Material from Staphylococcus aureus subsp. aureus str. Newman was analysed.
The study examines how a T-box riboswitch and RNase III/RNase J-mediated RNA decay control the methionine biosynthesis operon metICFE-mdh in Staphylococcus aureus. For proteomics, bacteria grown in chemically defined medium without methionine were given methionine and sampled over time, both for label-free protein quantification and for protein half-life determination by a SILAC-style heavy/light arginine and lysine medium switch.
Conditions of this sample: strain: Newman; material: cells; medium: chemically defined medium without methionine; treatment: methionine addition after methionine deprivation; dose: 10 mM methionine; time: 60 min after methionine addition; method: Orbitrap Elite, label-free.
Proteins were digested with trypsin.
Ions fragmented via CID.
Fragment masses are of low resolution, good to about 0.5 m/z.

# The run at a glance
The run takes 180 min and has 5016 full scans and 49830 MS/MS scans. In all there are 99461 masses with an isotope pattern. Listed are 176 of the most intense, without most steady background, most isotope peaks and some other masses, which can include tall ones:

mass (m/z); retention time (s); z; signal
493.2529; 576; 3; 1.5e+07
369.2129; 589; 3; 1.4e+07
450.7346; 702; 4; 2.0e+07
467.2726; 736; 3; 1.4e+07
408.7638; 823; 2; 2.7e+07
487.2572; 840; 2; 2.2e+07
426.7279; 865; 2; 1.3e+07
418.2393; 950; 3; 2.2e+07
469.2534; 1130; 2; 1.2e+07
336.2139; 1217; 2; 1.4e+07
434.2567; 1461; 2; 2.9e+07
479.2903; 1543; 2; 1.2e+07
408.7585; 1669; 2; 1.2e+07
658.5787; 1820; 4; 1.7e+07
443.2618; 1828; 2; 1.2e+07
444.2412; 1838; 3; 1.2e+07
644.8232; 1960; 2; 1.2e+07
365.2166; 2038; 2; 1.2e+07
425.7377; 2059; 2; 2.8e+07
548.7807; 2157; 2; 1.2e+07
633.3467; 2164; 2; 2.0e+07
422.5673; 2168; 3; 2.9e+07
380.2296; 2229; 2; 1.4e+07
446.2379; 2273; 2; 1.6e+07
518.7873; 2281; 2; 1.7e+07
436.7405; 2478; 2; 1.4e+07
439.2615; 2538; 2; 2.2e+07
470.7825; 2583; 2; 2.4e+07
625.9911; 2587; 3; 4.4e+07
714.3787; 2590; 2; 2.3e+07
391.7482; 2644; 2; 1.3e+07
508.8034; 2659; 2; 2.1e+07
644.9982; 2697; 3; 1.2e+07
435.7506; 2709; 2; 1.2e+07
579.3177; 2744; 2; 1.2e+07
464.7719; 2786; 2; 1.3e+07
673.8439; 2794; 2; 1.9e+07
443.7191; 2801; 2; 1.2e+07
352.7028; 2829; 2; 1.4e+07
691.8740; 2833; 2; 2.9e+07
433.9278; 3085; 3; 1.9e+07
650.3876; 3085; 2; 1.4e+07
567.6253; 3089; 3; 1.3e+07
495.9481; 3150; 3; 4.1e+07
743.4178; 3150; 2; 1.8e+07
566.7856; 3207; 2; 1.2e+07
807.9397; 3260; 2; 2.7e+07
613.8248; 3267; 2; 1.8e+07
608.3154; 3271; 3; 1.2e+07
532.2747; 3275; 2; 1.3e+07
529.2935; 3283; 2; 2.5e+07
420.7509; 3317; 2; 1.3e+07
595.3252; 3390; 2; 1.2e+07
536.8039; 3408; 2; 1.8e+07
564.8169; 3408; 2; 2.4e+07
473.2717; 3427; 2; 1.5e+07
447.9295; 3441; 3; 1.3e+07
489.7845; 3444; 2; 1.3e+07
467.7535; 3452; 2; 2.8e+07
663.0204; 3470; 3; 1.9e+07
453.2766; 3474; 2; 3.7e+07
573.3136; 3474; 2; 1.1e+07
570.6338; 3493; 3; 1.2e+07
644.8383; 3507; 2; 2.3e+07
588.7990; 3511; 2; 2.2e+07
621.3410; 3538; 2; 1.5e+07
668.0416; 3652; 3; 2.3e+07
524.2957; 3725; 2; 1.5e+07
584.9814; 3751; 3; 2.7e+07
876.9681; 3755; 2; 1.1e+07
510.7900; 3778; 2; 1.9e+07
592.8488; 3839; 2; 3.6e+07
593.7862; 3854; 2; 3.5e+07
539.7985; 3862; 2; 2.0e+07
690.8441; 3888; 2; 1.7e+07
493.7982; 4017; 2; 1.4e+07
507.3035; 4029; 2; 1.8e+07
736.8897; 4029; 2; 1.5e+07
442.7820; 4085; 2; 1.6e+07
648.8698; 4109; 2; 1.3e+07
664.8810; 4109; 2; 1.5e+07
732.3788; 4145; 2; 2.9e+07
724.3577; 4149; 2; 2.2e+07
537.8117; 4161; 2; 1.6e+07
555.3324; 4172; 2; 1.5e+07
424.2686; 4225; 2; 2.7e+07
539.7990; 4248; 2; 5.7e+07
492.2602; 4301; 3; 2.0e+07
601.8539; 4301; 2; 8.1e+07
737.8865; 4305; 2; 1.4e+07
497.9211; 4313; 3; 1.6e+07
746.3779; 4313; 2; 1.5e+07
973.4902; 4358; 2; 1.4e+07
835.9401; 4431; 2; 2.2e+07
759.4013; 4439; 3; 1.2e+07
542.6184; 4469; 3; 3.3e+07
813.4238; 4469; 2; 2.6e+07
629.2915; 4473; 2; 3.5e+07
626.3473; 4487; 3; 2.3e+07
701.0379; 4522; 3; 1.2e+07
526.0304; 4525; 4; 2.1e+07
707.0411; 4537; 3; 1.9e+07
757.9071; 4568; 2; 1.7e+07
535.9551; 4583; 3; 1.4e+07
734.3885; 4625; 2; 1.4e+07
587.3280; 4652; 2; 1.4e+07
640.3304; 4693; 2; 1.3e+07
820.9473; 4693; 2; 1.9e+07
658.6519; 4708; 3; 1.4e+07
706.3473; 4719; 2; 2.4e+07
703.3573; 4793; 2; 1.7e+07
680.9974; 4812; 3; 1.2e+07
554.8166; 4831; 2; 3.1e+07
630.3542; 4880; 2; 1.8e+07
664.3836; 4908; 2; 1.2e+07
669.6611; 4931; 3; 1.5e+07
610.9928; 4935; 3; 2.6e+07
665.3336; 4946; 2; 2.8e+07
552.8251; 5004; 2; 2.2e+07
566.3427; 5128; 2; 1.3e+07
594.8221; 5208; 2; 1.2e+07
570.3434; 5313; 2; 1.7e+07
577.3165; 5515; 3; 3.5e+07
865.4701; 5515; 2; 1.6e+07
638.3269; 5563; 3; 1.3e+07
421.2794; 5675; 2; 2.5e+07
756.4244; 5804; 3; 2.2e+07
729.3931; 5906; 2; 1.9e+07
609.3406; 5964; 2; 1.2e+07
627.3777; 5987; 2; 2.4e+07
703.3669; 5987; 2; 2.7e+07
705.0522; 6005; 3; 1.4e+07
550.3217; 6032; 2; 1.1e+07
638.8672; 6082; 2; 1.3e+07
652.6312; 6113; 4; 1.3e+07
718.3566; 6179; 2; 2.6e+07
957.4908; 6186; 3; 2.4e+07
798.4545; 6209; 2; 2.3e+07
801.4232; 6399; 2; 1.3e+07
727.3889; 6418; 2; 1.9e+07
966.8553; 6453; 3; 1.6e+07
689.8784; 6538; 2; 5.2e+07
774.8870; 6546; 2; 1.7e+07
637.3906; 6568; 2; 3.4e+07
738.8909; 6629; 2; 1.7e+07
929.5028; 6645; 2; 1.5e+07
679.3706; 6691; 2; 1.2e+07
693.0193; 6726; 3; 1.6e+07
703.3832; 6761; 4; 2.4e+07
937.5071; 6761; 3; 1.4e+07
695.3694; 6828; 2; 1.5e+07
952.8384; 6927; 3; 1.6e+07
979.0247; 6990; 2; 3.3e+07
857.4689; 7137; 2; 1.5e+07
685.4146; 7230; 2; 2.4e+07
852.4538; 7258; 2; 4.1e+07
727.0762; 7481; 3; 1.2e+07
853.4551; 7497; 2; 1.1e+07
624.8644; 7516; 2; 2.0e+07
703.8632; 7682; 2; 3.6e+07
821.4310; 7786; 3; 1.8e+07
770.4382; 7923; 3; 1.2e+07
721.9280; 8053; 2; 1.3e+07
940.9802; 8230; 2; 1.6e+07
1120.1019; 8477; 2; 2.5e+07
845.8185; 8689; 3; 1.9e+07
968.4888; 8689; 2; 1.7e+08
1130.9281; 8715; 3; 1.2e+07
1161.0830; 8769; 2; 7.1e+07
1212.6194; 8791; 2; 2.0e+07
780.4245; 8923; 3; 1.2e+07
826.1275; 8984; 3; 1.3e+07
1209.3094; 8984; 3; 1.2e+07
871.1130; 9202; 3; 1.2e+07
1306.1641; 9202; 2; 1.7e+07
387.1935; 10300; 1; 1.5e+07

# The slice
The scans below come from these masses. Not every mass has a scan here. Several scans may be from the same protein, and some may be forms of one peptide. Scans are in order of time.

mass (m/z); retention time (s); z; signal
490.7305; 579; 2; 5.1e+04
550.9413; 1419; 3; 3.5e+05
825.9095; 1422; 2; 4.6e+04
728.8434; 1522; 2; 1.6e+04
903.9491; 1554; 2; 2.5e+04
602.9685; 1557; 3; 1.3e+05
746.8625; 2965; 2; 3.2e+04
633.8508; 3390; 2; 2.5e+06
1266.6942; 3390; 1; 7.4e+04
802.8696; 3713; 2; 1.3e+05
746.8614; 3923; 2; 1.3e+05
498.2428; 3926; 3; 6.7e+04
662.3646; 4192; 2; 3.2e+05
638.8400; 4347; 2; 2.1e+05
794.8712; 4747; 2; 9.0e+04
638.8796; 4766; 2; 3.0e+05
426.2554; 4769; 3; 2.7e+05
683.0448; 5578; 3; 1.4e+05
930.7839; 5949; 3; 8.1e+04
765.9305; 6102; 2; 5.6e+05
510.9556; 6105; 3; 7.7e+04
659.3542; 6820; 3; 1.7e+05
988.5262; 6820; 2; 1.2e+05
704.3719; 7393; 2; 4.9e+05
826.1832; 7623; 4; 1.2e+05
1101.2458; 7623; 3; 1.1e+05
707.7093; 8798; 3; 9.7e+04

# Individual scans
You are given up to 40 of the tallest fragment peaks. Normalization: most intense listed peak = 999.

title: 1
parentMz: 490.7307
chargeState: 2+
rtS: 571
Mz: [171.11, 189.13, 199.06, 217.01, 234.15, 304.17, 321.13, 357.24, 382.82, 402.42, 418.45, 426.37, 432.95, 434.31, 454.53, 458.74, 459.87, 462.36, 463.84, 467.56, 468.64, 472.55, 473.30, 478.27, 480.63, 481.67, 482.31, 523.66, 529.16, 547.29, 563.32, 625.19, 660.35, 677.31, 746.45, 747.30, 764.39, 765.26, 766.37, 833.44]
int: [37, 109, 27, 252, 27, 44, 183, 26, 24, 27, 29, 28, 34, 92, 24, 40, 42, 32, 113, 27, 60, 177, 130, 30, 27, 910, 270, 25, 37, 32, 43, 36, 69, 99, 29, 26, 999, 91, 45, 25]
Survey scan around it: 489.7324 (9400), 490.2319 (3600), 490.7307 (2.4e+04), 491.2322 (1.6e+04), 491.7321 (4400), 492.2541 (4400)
Putative peptide: SESNEISSK
Chance of being right: 0.99
What each peak is: a(2) 189.13 | b(2)-H2O 199.06 | b(2) 217.01 | y(2) 234.15 | y(3) 321.13 | y(7)²⁺ 382.82 | y(4) 434.31 | parent-H2O²⁺ 481.67 | b(5)-H2O 529.16 | b(5) 547.29 | y(5) 563.32 | y(6) 677.31 | y(7)-H2O 746.45 | y(7) 764.39 | y(7) M+1 765.26

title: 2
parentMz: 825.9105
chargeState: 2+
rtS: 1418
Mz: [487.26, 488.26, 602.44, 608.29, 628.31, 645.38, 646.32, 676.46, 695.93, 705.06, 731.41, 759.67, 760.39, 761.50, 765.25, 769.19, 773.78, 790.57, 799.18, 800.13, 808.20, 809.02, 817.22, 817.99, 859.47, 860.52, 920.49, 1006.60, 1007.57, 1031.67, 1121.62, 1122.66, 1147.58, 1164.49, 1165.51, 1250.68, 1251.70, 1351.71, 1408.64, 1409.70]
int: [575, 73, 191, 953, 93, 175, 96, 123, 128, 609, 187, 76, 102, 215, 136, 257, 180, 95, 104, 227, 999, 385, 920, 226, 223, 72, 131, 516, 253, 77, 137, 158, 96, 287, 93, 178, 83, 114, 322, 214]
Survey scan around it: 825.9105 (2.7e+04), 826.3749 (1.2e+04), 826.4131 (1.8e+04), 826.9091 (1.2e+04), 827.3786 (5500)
Putative peptide: NKGTEDFKEDAIQR
Chance of being right: 0.99
What each peak is: y(4) 487.26 | y(4) M+1 488.26 | y(5) 602.44 | b(6)-NH3 628.31 | b(6) 645.38 | b(6) M+1 646.32 | y(11)²⁺ 676.46 | y(12)-H2O²⁺ 695.93 | y(12)²⁺ 705.06 | y(6) 731.41 | y(13)²⁺ 769.19 | parent-H2O²⁺ 817.22 | y(7) 859.47 | y(7) M+1 860.52 | b(8) 920.49 | y(8) 1006.60 | y(8) M+1 1007.57 | b(9)-H2O 1031.67 | y(9) 1121.62 | b(10)-NH3 1147.58 | b(10) 1164.49 | b(10) M+1 1165.51 | y(10) 1250.68 | y(10) M+1 1251.70 | y(11) 1351.71 | y(12) 1408.64 | y(12) M+1 1409.70

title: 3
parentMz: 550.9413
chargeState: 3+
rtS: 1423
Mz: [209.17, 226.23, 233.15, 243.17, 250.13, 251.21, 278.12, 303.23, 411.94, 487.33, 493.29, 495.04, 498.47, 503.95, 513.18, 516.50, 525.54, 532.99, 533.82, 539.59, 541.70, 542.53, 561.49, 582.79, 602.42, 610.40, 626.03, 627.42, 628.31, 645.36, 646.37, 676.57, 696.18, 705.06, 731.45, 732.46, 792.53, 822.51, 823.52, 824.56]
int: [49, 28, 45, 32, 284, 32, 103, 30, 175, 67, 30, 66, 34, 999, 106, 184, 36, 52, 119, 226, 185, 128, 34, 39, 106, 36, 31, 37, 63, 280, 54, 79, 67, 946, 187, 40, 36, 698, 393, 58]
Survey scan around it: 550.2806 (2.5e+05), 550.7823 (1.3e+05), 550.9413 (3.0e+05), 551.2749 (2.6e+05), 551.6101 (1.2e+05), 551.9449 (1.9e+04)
Same neutral mass as scan 2, at another charge and at about the same time. Shared peaks include that scan's b(6), y(4), y(5), y(6), y(11)²⁺ and y(12)²⁺.
Putative peptide: NKGTEDFKEDAIQR
Chance of being right: 0.99
What each peak is: b(2)-NH3 226.23 | b(2) 243.17 | y(2) 303.23 | y(4) 487.33 | y(8)²⁺ 503.95 | y(13)³⁺ or b(5)-NH3 513.18 | b(9)-H2O²⁺ 516.50 | b(9)²⁺ 525.54 | y(9)²⁺ 561.49 | b(10)²⁺ 582.79 | y(5) 602.42 | y(10)²⁺ 626.03 | b(6)-H2O 627.42 | b(6)-NH3 628.31 | b(6) 645.36 | b(6) M+1 646.37 | y(11)²⁺ 676.57 | y(12)²⁺ 705.06 | y(6) 731.45 | y(6) M+1 732.46 | b(7) 792.53

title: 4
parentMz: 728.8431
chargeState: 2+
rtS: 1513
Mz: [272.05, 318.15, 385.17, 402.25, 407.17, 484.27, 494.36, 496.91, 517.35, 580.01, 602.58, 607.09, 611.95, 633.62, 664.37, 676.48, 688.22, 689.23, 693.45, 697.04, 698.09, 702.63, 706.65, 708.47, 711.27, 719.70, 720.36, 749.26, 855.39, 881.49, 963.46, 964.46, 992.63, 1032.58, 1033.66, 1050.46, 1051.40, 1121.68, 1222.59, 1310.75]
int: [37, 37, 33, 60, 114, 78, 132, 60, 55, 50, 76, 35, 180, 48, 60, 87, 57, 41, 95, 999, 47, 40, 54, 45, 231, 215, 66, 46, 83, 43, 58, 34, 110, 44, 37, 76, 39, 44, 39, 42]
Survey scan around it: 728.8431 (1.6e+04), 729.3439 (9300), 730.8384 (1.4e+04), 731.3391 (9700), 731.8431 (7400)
Putative peptide: AYTEHM[Oxidation]TISPYK
Chance of being right: 0.99
What each peak is: b(3)-H2O 318.15 | y(3) 407.17 | y(4) 494.36 | y(8)²⁺ 496.91 | y(10)²⁺ 611.95 | y(11)²⁺ 693.45 | y(6) 708.47 | parent-H2O²⁺ 719.70 | b(6) 749.26 | y(7) 855.39 | b(8) 963.46 | b(8) M+1 964.46 | y(8) 992.63 | b(9)-H2O 1032.58 | b(9) 1050.46 | b(9) M+1 1051.40 | y(9) 1121.68 | y(10) 1222.59 | b(11) 1310.75

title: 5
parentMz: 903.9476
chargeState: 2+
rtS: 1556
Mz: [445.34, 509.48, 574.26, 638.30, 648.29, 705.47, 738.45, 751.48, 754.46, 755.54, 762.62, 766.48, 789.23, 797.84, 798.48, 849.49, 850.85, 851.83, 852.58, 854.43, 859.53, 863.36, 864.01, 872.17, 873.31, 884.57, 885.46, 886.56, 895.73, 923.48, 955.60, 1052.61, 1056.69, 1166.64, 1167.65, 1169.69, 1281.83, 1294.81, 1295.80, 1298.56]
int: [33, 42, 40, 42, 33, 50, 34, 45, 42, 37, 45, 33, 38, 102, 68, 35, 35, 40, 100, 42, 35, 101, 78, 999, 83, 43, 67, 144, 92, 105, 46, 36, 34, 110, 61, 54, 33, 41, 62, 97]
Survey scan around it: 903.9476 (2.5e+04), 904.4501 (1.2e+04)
Putative peptide: LVANDKNEATLEM[Oxidation]TNK
Chance of being right: 0.99
What each peak is: y(4) 509.48 | y(5) 638.30 | y(12)²⁺ 705.47 | b(7)-NH3 738.45 | y(6) 751.48 | b(7) 755.54 | y(13)²⁺ 762.62 | y(14)²⁺ 797.84 | y(7) 852.58 | b(8) 884.57 | y(8) 923.48 | b(9) 955.60 | y(9) 1052.61 | b(10) 1056.69 | y(10) 1166.64 | y(10) M+1 1167.65 | b(11) 1169.69 | b(12)-NH3 1281.83 | y(11) 1294.81

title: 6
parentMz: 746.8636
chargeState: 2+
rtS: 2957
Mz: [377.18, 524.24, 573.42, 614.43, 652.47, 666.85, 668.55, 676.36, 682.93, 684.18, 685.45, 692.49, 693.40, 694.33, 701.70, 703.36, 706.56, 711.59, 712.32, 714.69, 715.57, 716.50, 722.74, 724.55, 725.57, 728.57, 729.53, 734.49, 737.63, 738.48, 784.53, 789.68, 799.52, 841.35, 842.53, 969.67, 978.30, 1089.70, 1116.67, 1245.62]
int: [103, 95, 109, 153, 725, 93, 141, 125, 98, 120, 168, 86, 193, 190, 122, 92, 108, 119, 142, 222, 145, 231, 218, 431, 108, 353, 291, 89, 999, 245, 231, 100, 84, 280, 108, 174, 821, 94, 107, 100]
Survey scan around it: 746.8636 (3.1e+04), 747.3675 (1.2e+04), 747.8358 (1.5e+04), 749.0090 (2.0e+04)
Putative peptide: C[Carbamidomethyl]SEFK[Carbamidomethyl]PYYLTK
Chance of being right: 0.40
Other candidates: C[Carbamidomethyl]SEFKPYYLTK[Carbamidomethyl] [0.15]
The fragments leave the site open.
What each peak is under the best match: b(3) 377.18 | b(4) 524.24 | y(10)²⁺ 666.85 | b(5)-NH3 692.49 | parent-H2O²⁺ 737.63 | y(6) 784.53 | y(7) 969.67 | y(8) 1116.67 | b(9) or y(9) 1245.62

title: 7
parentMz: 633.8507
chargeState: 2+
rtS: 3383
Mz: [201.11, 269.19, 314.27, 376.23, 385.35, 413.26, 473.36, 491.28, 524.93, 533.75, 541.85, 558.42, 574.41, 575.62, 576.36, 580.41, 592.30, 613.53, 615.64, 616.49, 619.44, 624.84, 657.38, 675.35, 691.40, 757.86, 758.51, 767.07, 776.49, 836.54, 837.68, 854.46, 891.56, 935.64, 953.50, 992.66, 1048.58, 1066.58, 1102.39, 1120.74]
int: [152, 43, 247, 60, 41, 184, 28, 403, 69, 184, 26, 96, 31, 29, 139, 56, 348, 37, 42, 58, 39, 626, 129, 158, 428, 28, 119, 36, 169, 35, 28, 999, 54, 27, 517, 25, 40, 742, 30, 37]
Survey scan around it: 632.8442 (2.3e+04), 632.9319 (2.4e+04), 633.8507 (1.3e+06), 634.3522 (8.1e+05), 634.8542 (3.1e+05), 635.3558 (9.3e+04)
Putative peptide: TVIVYVTDTQK
Chance of being right: 0.99
What each peak is: b(2) 201.11 | b(3) 314.27 | y(3) 376.23 | a(4) 385.35 | b(4) 413.26 | y(4)-H2O 473.36 | y(4) 491.28 | y(9)-H2O²⁺ 524.93 | y(9)²⁺ 533.75 | b(5)-H2O 558.42 | b(5) 576.36 | y(5) 592.30 | parent-H2O²⁺ 624.84 | b(6)-H2O 657.38 | b(6) 675.35 | y(6) 691.40 | b(7)-H2O 758.51 | b(7) 776.49 | y(7)-H2O 836.54 | y(7) 854.46 | b(8) 891.56 | y(8)-H2O 935.64 | y(8) 953.50 | b(9) 992.66 | y(9)-H2O 1048.58 | y(9) 1066.58 | b(10) 1120.74

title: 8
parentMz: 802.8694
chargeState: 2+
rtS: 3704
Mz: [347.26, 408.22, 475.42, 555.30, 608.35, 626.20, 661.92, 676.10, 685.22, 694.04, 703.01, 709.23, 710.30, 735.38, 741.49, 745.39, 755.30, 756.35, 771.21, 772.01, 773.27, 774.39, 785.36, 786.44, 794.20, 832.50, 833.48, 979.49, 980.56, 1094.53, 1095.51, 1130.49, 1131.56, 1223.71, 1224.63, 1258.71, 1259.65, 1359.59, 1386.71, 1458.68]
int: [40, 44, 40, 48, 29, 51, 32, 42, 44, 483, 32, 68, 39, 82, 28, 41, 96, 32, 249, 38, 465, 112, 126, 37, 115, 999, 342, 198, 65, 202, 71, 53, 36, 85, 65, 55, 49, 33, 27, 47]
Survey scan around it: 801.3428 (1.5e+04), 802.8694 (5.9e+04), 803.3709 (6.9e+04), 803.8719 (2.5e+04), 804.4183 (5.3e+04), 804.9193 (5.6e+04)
Putative peptide: AFYEDM[Oxidation]PPYQTVK
Chance of being right: 0.99
What each peak is: y(3) 347.26 | y(4) 475.42 | b(5)-H2O 608.35 | b(5) 626.20 | y(11)²⁺ 694.04 | y(6) 735.38 | a(6) 745.39 | b(6)-H2O 755.30 | b(6)-H2O M+1 756.35 | b(6) 773.27 | b(6) M+1 774.39 | parent-H2O²⁺ 794.20 | y(7) 832.50 | y(7) M+1 833.48 | y(8) 979.49 | y(8) M+1 980.56 | y(9) 1094.53 | y(9) M+1 1095.51 | b(9) 1130.49 | b(9) M+1 1131.56 | y(10) 1223.71 | y(10) M+1 1224.63 | b(10) 1258.71 | b(10) M+1 1259.65 | b(11) 1359.59 | y(11) 1386.71 | b(12) 1458.68

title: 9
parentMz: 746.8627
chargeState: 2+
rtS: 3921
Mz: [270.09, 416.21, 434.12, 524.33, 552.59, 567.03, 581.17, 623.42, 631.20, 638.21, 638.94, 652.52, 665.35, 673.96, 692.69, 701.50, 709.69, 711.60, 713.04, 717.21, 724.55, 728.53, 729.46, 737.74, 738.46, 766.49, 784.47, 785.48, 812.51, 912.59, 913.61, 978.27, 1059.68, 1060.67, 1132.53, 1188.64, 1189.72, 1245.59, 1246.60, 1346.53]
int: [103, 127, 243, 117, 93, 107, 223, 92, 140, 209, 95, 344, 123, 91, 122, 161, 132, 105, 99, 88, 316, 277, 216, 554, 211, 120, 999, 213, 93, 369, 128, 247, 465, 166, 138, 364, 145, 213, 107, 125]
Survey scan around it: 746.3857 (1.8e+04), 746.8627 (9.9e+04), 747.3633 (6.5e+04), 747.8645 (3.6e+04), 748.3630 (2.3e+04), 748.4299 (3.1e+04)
Putative peptide: [Carbamidomethyl]-C[Carbamidomethyl]SEFKPYYLTK
Chance of being right: 0.90
What each peak is: b(3)-H2O 416.21 | b(3) 434.12 | y(4) 524.33 | b(4) 581.17 | b(9)²⁺ 623.42 | b(10)²⁺ 673.96 | parent-H2O²⁺ 737.74 | y(6)-H2O 766.49 | y(6) 784.47 | y(6) M+1 785.48 | y(7) 912.59 | y(7) M+1 913.61 | y(8) 1059.68 | y(8) M+1 1060.67 | b(8) 1132.53 | y(9) 1188.64 | y(9) M+1 1189.72 | b(9) 1245.59 | b(9) M+1 1246.60 | b(10) 1346.53

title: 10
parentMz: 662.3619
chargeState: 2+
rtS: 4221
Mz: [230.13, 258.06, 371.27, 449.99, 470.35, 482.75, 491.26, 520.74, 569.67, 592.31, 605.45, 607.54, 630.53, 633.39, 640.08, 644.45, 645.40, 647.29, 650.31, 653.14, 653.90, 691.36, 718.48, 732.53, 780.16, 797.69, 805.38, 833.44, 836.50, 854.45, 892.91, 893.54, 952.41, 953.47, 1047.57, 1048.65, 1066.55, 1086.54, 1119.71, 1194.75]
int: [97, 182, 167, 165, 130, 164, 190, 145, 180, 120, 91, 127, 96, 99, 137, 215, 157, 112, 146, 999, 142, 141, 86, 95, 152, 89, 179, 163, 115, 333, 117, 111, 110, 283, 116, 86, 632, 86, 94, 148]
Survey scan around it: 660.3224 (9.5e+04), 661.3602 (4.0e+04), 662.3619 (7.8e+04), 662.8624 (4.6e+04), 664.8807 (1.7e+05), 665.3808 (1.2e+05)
Compared with scan 7, the neutral mass is about 57.02 Da heavier. Recurring here: that scan's y(4), y(5), y(6), y(7), y(8) and y(9). Moved by the same mass: scan 7's b(2) to 258.06, b(3) to 371.27, b(4) to 470.35, b(5) to 633.39, b(6) to 732.53.
Putative peptide: [Carbamidomethyl]-TVIVYVTDTQK
Chance of being right: 0.70
What each peak is: a(2) 230.13 | b(2) 258.06 | b(3) 371.27 | b(4) 470.35 | y(4) 491.26 | y(5) 592.31 | b(5) 633.39 | parent-H2O²⁺ 653.14 | y(6) 691.36 | b(6) 732.53 | b(7) 833.44 | y(7) 854.45 | y(8) 953.47 | y(9) 1066.55

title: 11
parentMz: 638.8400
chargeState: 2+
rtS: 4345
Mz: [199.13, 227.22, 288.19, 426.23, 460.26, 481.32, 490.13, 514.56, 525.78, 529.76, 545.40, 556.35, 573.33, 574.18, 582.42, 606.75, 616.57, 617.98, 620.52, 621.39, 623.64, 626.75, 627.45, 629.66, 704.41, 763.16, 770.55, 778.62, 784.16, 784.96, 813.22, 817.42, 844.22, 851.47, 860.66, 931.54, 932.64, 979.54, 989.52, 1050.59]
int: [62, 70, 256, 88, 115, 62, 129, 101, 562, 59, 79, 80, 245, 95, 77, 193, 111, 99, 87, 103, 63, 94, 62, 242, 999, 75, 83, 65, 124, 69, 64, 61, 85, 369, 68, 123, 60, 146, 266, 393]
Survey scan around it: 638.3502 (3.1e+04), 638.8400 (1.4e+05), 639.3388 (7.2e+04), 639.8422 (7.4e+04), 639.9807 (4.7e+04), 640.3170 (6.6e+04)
Putative peptide: LIAQM[Oxidation]PFGDIR
Chance of being right: 0.99
What each peak is: a(2) 199.13 | b(2) 227.22 | y(2) 288.19 | b(4) or y(7)²⁺ 426.23 | y(4) 460.26 | y(8)-H2O²⁺ 481.32 | y(8)²⁺ 490.13 | y(9)²⁺ 525.78 | a(5) 545.40 | b(5)-NH3 556.35 | b(5) 573.33 | b(5) M+1 574.18 | y(10)²⁺ 582.42 | parent-H2O²⁺ 629.66 | y(6) 704.41 | b(7) 817.42 | y(7) 851.47 | y(8) 979.54 | b(9) 989.52 | y(9) 1050.59

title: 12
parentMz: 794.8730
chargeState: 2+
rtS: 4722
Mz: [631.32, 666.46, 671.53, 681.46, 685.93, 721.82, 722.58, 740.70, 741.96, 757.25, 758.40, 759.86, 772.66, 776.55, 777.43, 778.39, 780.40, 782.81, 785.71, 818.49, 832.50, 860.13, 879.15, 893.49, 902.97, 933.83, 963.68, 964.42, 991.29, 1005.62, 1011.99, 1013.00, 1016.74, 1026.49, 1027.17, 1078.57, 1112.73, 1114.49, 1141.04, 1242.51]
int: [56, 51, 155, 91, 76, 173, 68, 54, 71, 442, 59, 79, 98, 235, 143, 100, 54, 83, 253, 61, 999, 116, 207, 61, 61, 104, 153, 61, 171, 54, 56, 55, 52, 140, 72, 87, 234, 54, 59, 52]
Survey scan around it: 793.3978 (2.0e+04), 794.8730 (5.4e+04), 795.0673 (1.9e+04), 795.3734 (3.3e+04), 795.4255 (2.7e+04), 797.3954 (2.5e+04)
Compared with scan 8, the neutral mass is about 15.99 Da lighter. The peaks in common include that scan's y(7). Moved by the same mass: that scan's b(6) to 757.25, b(9) to 1114.49, b(10) to 1242.51, y(8) to 963.68, y(9) to 1078.57.
Putative peptide: AFYEDMPPYQTVK
Chance of being right: 0.99
What each peak is: y(11)²⁺ 685.93 | b(6) 757.25 | b(6) M+1 758.40 | parent-H2O²⁺ 785.71 | y(7) 832.50 | y(8) 963.68 | y(9) 1078.57 | b(9) 1114.49 | b(10) 1242.51

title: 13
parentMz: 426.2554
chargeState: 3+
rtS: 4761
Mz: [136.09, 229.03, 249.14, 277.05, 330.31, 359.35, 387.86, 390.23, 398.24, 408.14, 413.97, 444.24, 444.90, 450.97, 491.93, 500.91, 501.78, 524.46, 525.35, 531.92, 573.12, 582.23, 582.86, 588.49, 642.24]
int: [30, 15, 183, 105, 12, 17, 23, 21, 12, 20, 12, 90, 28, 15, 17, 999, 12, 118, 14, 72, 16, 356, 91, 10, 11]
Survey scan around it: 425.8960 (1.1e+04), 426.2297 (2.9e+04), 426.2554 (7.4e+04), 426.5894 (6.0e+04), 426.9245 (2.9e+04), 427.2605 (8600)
Putative peptide: LYLLDKGDVLK
Chance of being right: 0.99
What each peak is: Y immonium 136.09 | a(2) 249.14 | b(2) 277.05 | y(7)²⁺ 387.86 | b(3) 390.23 | y(8)²⁺ 444.24 | y(9)²⁺ 500.91 | y(10)²⁺ 582.23

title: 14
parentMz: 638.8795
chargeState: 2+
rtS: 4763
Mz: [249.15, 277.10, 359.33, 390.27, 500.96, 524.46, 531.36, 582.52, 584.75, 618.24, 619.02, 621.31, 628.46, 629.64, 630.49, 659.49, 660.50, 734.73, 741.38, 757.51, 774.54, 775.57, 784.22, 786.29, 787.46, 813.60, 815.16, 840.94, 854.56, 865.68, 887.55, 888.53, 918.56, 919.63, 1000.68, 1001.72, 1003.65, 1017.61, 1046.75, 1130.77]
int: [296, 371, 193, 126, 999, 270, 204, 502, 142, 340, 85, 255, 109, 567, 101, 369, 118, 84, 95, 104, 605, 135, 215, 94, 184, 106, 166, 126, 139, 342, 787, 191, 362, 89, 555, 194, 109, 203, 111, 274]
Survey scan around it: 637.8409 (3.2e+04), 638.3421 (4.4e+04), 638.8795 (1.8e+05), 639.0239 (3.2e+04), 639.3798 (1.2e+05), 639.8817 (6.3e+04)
The same neutral mass as scan 13, in a different charge state and at about the same time. Recurring here: scan 13's b(2), b(3), y(9)²⁺ and y(10)²⁺.
Putative peptide: LYLLDKGDVLK
Chance of being right: 0.99
What each peak is: a(2) 249.15 | b(2) 277.10 | y(3) 359.33 | b(3) 390.27 | y(9)²⁺ 500.96 | y(5) 531.36 | y(10)²⁺ 582.52 | parent-H2O²⁺ 629.64 | y(6) 659.49 | y(6) M+1 660.50 | y(7)-NH3 757.51 | y(7) 774.54 | y(7) M+1 775.57 | y(8) 887.55 | y(8) M+1 888.53 | b(8) 918.56 | b(8) M+1 919.63 | y(9) 1000.68 | y(9) M+1 1001.72 | b(9) 1017.61 | b(10) 1130.77

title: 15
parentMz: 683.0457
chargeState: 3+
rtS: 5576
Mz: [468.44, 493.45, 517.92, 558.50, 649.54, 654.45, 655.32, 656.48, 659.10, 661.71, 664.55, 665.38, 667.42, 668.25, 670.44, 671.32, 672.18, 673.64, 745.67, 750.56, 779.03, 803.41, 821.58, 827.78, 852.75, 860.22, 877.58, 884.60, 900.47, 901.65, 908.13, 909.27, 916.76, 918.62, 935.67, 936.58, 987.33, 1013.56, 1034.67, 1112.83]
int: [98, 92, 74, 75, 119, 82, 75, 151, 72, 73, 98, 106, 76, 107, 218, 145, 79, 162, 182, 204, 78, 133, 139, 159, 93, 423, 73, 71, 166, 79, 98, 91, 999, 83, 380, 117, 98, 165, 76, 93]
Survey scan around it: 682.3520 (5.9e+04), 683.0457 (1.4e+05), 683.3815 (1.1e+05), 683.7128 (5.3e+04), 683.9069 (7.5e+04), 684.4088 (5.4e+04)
Putative peptide: SKINDINDLVNATFQVKK
Chance of being right: 0.99
What each peak is: y(8)²⁺ 468.44 | y(9)²⁺ 517.92 | b(5) 558.50 | y(5) or b(12)²⁺ 649.54 | b(6)-NH3 or y(17)³⁺ 654.45 | y(13)²⁺ 745.67 | y(6) 750.56 | y(7) 821.58 | y(15)²⁺ 860.22 | b(8) 900.47 | b(8) M+1 901.65 | y(16)²⁺ 916.76 | y(8)-NH3 918.62 | y(8) 935.67 | y(8) M+1 936.58 | b(9) 1013.56 | y(9) 1034.67 | b(10) 1112.83

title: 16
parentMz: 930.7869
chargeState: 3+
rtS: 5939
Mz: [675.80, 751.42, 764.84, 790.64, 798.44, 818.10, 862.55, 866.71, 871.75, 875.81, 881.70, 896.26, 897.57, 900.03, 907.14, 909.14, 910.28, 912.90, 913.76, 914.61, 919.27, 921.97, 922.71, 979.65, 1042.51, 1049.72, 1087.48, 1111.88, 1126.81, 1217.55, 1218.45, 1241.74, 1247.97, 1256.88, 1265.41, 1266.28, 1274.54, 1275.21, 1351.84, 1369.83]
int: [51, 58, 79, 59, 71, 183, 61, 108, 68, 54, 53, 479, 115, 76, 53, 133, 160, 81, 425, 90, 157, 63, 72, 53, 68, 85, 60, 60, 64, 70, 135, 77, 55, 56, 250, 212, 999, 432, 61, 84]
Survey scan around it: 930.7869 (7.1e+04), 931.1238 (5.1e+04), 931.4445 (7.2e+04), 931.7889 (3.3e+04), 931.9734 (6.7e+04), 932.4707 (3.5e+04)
Putative peptide: GIGASLQHYNPLVDEM[Oxidation]TSNEFNIPK
Chance of being right: 0.90
What each peak is: b(13)²⁺ 675.80 | y(14)-H2O²⁺ 818.10 | b(16)-H2O²⁺ 862.55 | b(16)²⁺ 871.75 | b(17)-H2O²⁺ 912.90 | b(17)²⁺ 921.97 | y(9) 1049.72 | b(22)²⁺ 1217.55 | b(23)²⁺ 1274.54

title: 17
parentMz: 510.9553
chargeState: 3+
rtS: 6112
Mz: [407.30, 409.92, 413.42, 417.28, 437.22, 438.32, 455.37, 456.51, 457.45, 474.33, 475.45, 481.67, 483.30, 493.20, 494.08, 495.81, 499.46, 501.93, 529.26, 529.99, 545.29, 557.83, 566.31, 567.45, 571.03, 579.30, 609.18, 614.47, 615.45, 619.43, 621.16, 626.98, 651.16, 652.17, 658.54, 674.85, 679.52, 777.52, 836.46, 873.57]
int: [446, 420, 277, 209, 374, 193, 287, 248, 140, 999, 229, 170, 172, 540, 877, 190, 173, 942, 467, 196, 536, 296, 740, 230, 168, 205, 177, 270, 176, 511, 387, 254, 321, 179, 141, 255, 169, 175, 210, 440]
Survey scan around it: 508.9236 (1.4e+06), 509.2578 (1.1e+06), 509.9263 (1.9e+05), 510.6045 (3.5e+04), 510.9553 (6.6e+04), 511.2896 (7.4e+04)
Putative peptide: FTEPTLIALAGGNVK
Chance of being right: 0.90
What each peak is: y(4) 417.28 | b(8)²⁺ 437.22 | y(5) 474.33 | y(5) M+1 475.45 | b(9)²⁺ 494.08 | b(10)²⁺ or y(11)²⁺ 529.26 | y(6) 545.29 | b(11)²⁺ 557.83 | y(7) 658.54 | b(8) 873.57

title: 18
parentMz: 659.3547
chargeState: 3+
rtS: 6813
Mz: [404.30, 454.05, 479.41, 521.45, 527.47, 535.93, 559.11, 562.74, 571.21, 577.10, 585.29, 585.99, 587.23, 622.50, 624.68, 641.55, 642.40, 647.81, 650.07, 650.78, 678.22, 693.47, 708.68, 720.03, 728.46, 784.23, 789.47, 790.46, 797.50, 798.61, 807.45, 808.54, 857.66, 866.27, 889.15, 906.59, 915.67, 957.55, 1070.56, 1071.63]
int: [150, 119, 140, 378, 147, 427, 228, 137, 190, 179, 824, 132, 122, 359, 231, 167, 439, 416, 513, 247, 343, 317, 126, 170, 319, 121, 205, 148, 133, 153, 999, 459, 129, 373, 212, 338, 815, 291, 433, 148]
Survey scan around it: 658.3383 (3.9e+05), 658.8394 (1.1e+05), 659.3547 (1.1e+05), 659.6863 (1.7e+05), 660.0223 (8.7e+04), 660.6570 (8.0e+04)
Putative peptide: [Carbamidomethyl]-SKINDINDLVNATFQVK
Chance of being right: 0.35
Other candidates: SK[Carbamidomethyl]INDINDLVNATFQVK [0.15]; SKIND[Carbamidomethyl]INDLVNATFQVK [0.05]
The fragments leave the site open.
What each peak is under the best match: y(7)²⁺ 404.30 | y(8)²⁺ 454.05 | b(8)²⁺ 479.41 | y(4) 521.45 | b(9)²⁺ 535.93 | y(10)-H2O²⁺ 559.11 | b(10)²⁺ 585.29 | y(5) 622.50 | b(11)²⁺ 642.40 | b(12)²⁺ 678.22 | y(6) 693.47 | b(6) or b(13)²⁺ 728.46 | y(7)-H2O 789.47 | y(7) 807.45 | y(7) M+1 808.54 | b(15)²⁺ 866.27 | y(8) 906.59 | b(16)²⁺ 915.67 | b(8) 957.55 | b(9) 1070.56 | b(9) M+1 1071.63

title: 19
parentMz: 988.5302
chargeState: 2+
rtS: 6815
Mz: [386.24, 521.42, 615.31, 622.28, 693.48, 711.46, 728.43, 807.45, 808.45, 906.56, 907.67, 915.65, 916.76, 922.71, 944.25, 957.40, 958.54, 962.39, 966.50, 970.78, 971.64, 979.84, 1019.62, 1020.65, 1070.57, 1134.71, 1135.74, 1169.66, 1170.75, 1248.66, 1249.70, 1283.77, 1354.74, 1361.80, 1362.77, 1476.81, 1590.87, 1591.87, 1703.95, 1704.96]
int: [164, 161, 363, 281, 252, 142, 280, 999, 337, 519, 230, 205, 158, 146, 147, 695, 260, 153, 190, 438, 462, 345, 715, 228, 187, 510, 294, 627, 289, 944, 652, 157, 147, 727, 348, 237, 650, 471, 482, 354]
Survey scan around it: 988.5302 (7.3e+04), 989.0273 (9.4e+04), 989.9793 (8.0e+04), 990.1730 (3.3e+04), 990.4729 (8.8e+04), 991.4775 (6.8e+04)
Putative peptide: [Carbamidomethyl]-SKINDINDLVNATFQVK
Chance of being right: 0.85
What each peak is: b(3) 386.24 | y(4) 521.42 | b(5) 615.31 | y(5) 622.28 | y(6) 693.48 | b(6)-NH3 711.46 | b(6) 728.43 | y(7) 807.45 | y(7) M+1 808.45 | y(8) 906.56 | y(8) M+1 907.67 | b(16)²⁺ 915.65 | b(8) 957.40 | b(8) M+1 958.54 | parent-H2O²⁺ 979.84 | y(9) 1019.62 | y(9) M+1 1020.65 | b(9) 1070.57 | y(10) 1134.71 | y(10) M+1 1135.74 | b(10) 1169.66 | b(10) M+1 1170.75 | y(11) 1248.66 | y(11) M+1 1249.70 | b(11) 1283.77 | b(12) 1354.74 | y(12) 1361.80 | y(12) M+1 1362.77 | y(13) 1476.81 | y(14) 1590.87 | y(14) M+1 1591.87 | y(15) 1703.95 | y(15) M+1 1704.96

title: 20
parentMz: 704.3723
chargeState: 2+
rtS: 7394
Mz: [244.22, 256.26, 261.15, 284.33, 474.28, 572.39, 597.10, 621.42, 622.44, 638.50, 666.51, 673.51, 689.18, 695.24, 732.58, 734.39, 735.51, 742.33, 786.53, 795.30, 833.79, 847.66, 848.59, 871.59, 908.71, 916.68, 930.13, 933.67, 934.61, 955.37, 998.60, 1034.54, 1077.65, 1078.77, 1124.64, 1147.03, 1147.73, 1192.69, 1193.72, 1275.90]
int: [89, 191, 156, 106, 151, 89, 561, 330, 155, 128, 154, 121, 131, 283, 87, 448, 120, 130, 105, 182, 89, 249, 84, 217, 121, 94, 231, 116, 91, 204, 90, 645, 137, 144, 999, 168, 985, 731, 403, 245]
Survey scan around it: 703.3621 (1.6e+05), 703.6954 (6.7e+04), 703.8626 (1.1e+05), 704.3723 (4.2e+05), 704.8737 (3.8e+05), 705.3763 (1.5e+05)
Putative peptide: [Carbamidomethyl]-LISELEEYIKN
Chance of being right: 0.70
What each peak is: y(2)-NH3 244.22 | a(2) 256.26 | y(2) 261.15 | b(2) 284.33 | b(10)²⁺ 638.50 | y(5) 666.51 | b(6) 742.33 | y(6) 795.30 | b(7) 871.59 | y(7) 908.71 | b(8) 1034.54 | y(9) 1124.64 | b(9) 1147.73 | b(10) 1275.90

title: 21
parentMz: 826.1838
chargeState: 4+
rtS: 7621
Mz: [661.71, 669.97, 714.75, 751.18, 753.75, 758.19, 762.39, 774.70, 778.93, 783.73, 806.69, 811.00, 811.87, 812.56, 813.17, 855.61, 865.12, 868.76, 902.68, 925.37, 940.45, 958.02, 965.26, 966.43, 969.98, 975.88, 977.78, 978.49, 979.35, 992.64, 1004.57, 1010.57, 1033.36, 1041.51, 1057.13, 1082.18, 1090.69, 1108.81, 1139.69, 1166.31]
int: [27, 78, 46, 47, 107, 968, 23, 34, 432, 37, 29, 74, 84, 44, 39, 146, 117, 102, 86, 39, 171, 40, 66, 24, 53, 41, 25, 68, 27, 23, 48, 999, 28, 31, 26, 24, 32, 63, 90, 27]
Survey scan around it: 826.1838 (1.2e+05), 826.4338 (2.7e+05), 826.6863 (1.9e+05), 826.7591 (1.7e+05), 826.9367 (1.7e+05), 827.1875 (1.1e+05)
Putative peptide: DGTPIILLNDHYTLGSYPQIGTIASYHLTK
Chance of being right: 0.99
What each peak is: b(15)²⁺ 812.56 | y(23)³⁺ 865.12 | y(16)²⁺ 868.76 | y(24)³⁺ 902.68 | y(25)³⁺ 940.45 | y(27)³⁺ 1010.57 | y(10) 1090.69

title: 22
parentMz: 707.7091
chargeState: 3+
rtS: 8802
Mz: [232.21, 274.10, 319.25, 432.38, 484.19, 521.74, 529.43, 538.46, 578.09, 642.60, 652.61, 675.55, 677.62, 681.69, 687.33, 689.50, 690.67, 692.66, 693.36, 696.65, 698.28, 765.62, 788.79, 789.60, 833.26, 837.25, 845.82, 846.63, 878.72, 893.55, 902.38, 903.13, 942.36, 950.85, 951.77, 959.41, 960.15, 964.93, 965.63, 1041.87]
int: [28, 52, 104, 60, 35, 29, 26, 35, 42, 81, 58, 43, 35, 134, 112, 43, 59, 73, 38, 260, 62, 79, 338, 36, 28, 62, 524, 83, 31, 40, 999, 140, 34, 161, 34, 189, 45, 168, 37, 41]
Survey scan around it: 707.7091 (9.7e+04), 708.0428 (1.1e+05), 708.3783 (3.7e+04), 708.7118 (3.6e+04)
Putative peptide: [Carbamidomethyl]-FNLNYEEIYILNHILR
Chance of being right: 0.80
What each peak is: b(2) 319.25 | b(3) 432.38 | y(8)²⁺ 521.74 | b(4)-NH3 529.43 | y(4) 538.46 | y(9)²⁺ 578.09 | y(10)²⁺ 642.60 | y(5) 652.61 | y(6) 765.62 | y(12)²⁺ 788.79 | y(13)²⁺ 845.82 | y(7) 878.72 | y(14)²⁺ 902.38 | y(15)²⁺ 959.41 | y(8) 1041.87

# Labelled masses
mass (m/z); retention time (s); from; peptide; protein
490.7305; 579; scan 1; SESNEISSK; sarR
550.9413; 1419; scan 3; NKGTEDFKEDAIQR; Allophanate hydrolase subunit 2 (A0A0H3KF20)
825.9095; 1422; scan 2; NKGTEDFKEDAIQR; Allophanate hydrolase subunit 2 (A0A0H3KF20)
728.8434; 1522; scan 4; AYTEHM[Oxidation]TISPYK; Allophanate hydrolase subunit 2 (A0A0H3KF20)
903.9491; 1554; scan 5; LVANDKNEATLEM[Oxidation]TNK; Allophanate hydrolase subunit 2 (A0A0H3KF20)
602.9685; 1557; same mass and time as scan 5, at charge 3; LVANDKNEATLEM[Oxidation]TNK; Allophanate hydrolase subunit 2 (A0A0H3KF20)
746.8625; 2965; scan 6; C[Carbamidomethyl]SEFK[Carbamidomethyl]PYYLTK (only a guess); sarR, if the peptide is right
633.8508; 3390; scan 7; TVIVYVTDTQK; sarR
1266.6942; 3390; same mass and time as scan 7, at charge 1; TVIVYVTDTQK; sarR
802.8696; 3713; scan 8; AFYEDM[Oxidation]PPYQTVK; Allophanate hydrolase subunit 2 (A0A0H3KF20)
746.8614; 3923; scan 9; [Carbamidomethyl]-C[Carbamidomethyl]SEFKPYYLTK; sarR
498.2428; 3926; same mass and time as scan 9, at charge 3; [Carbamidomethyl]-C[Carbamidomethyl]SEFKPYYLTK; sarR
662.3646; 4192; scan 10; [Carbamidomethyl]-TVIVYVTDTQK (uncertain); sarR, if the peptide is right
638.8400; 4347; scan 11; LIAQM[Oxidation]PFGDIR; Uncharacterized protein (A0A0H3K9I0)
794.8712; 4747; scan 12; AFYEDMPPYQTVK; Allophanate hydrolase subunit 2 (A0A0H3KF20)
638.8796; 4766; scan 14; LYLLDKGDVLK; Allophanate hydrolase subunit 2 (A0A0H3KF20)
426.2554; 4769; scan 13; LYLLDKGDVLK; Allophanate hydrolase subunit 2 (A0A0H3KF20)
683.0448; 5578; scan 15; SKINDINDLVNATFQVKK; sarR
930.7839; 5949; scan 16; GIGASLQHYNPLVDEM[Oxidation]TSNEFNIPK; Uncharacterized protein (A0A0H3K9I0)
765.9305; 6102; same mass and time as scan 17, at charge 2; FTEPTLIALAGGNVK; Allophanate hydrolase subunit 2 (A0A0H3KF20)
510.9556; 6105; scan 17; FTEPTLIALAGGNVK; Allophanate hydrolase subunit 2 (A0A0H3KF20)
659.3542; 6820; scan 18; [Carbamidomethyl]-SKINDINDLVNATFQVK (only a guess); sarR, if the peptide is right
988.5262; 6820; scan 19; [Carbamidomethyl]-SKINDINDLVNATFQVK; sarR
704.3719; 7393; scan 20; [Carbamidomethyl]-LISELEEYIKN (uncertain); sarR, if the peptide is right
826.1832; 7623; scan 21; DGTPIILLNDHYTLGSYPQIGTIASYHLTK; Allophanate hydrolase subunit 2 (A0A0H3KF20)
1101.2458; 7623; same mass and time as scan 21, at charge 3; DGTPIILLNDHYTLGSYPQIGTIASYHLTK; Allophanate hydrolase subunit 2 (A0A0H3KF20)
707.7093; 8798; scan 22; [Carbamidomethyl]-FNLNYEEIYILNHILR (uncertain); sarR, if the peptide is right

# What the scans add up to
- Scans 1, 7, 9, 15 and 19: 5 peptides of HTH-type transcriptional regulator SarR (sarR, Q7A2M3). These scans cover residues 2-19, 44-52, 57-67 and 89-99 of its 115 residues. Scans 6, 10, 18, 20 and 22 may belong here too.
- Scans 2, 3, 4, 5, 8, 12, 13, 14, 17 and 21: 7 peptides of Allophanate hydrolase subunit 2 (NWMN_0686, A0A0H3KF20). These scans cover residues 44-59, 65-102, 197-210, 236-248 and 257-286 of its 334 residues.
- Scans 11 and 16: 2 peptides of Uncharacterized protein (NWMN_1941, A0A0H3K9I0). These scans cover residues 151-175 and 179-189 of its 208 residues.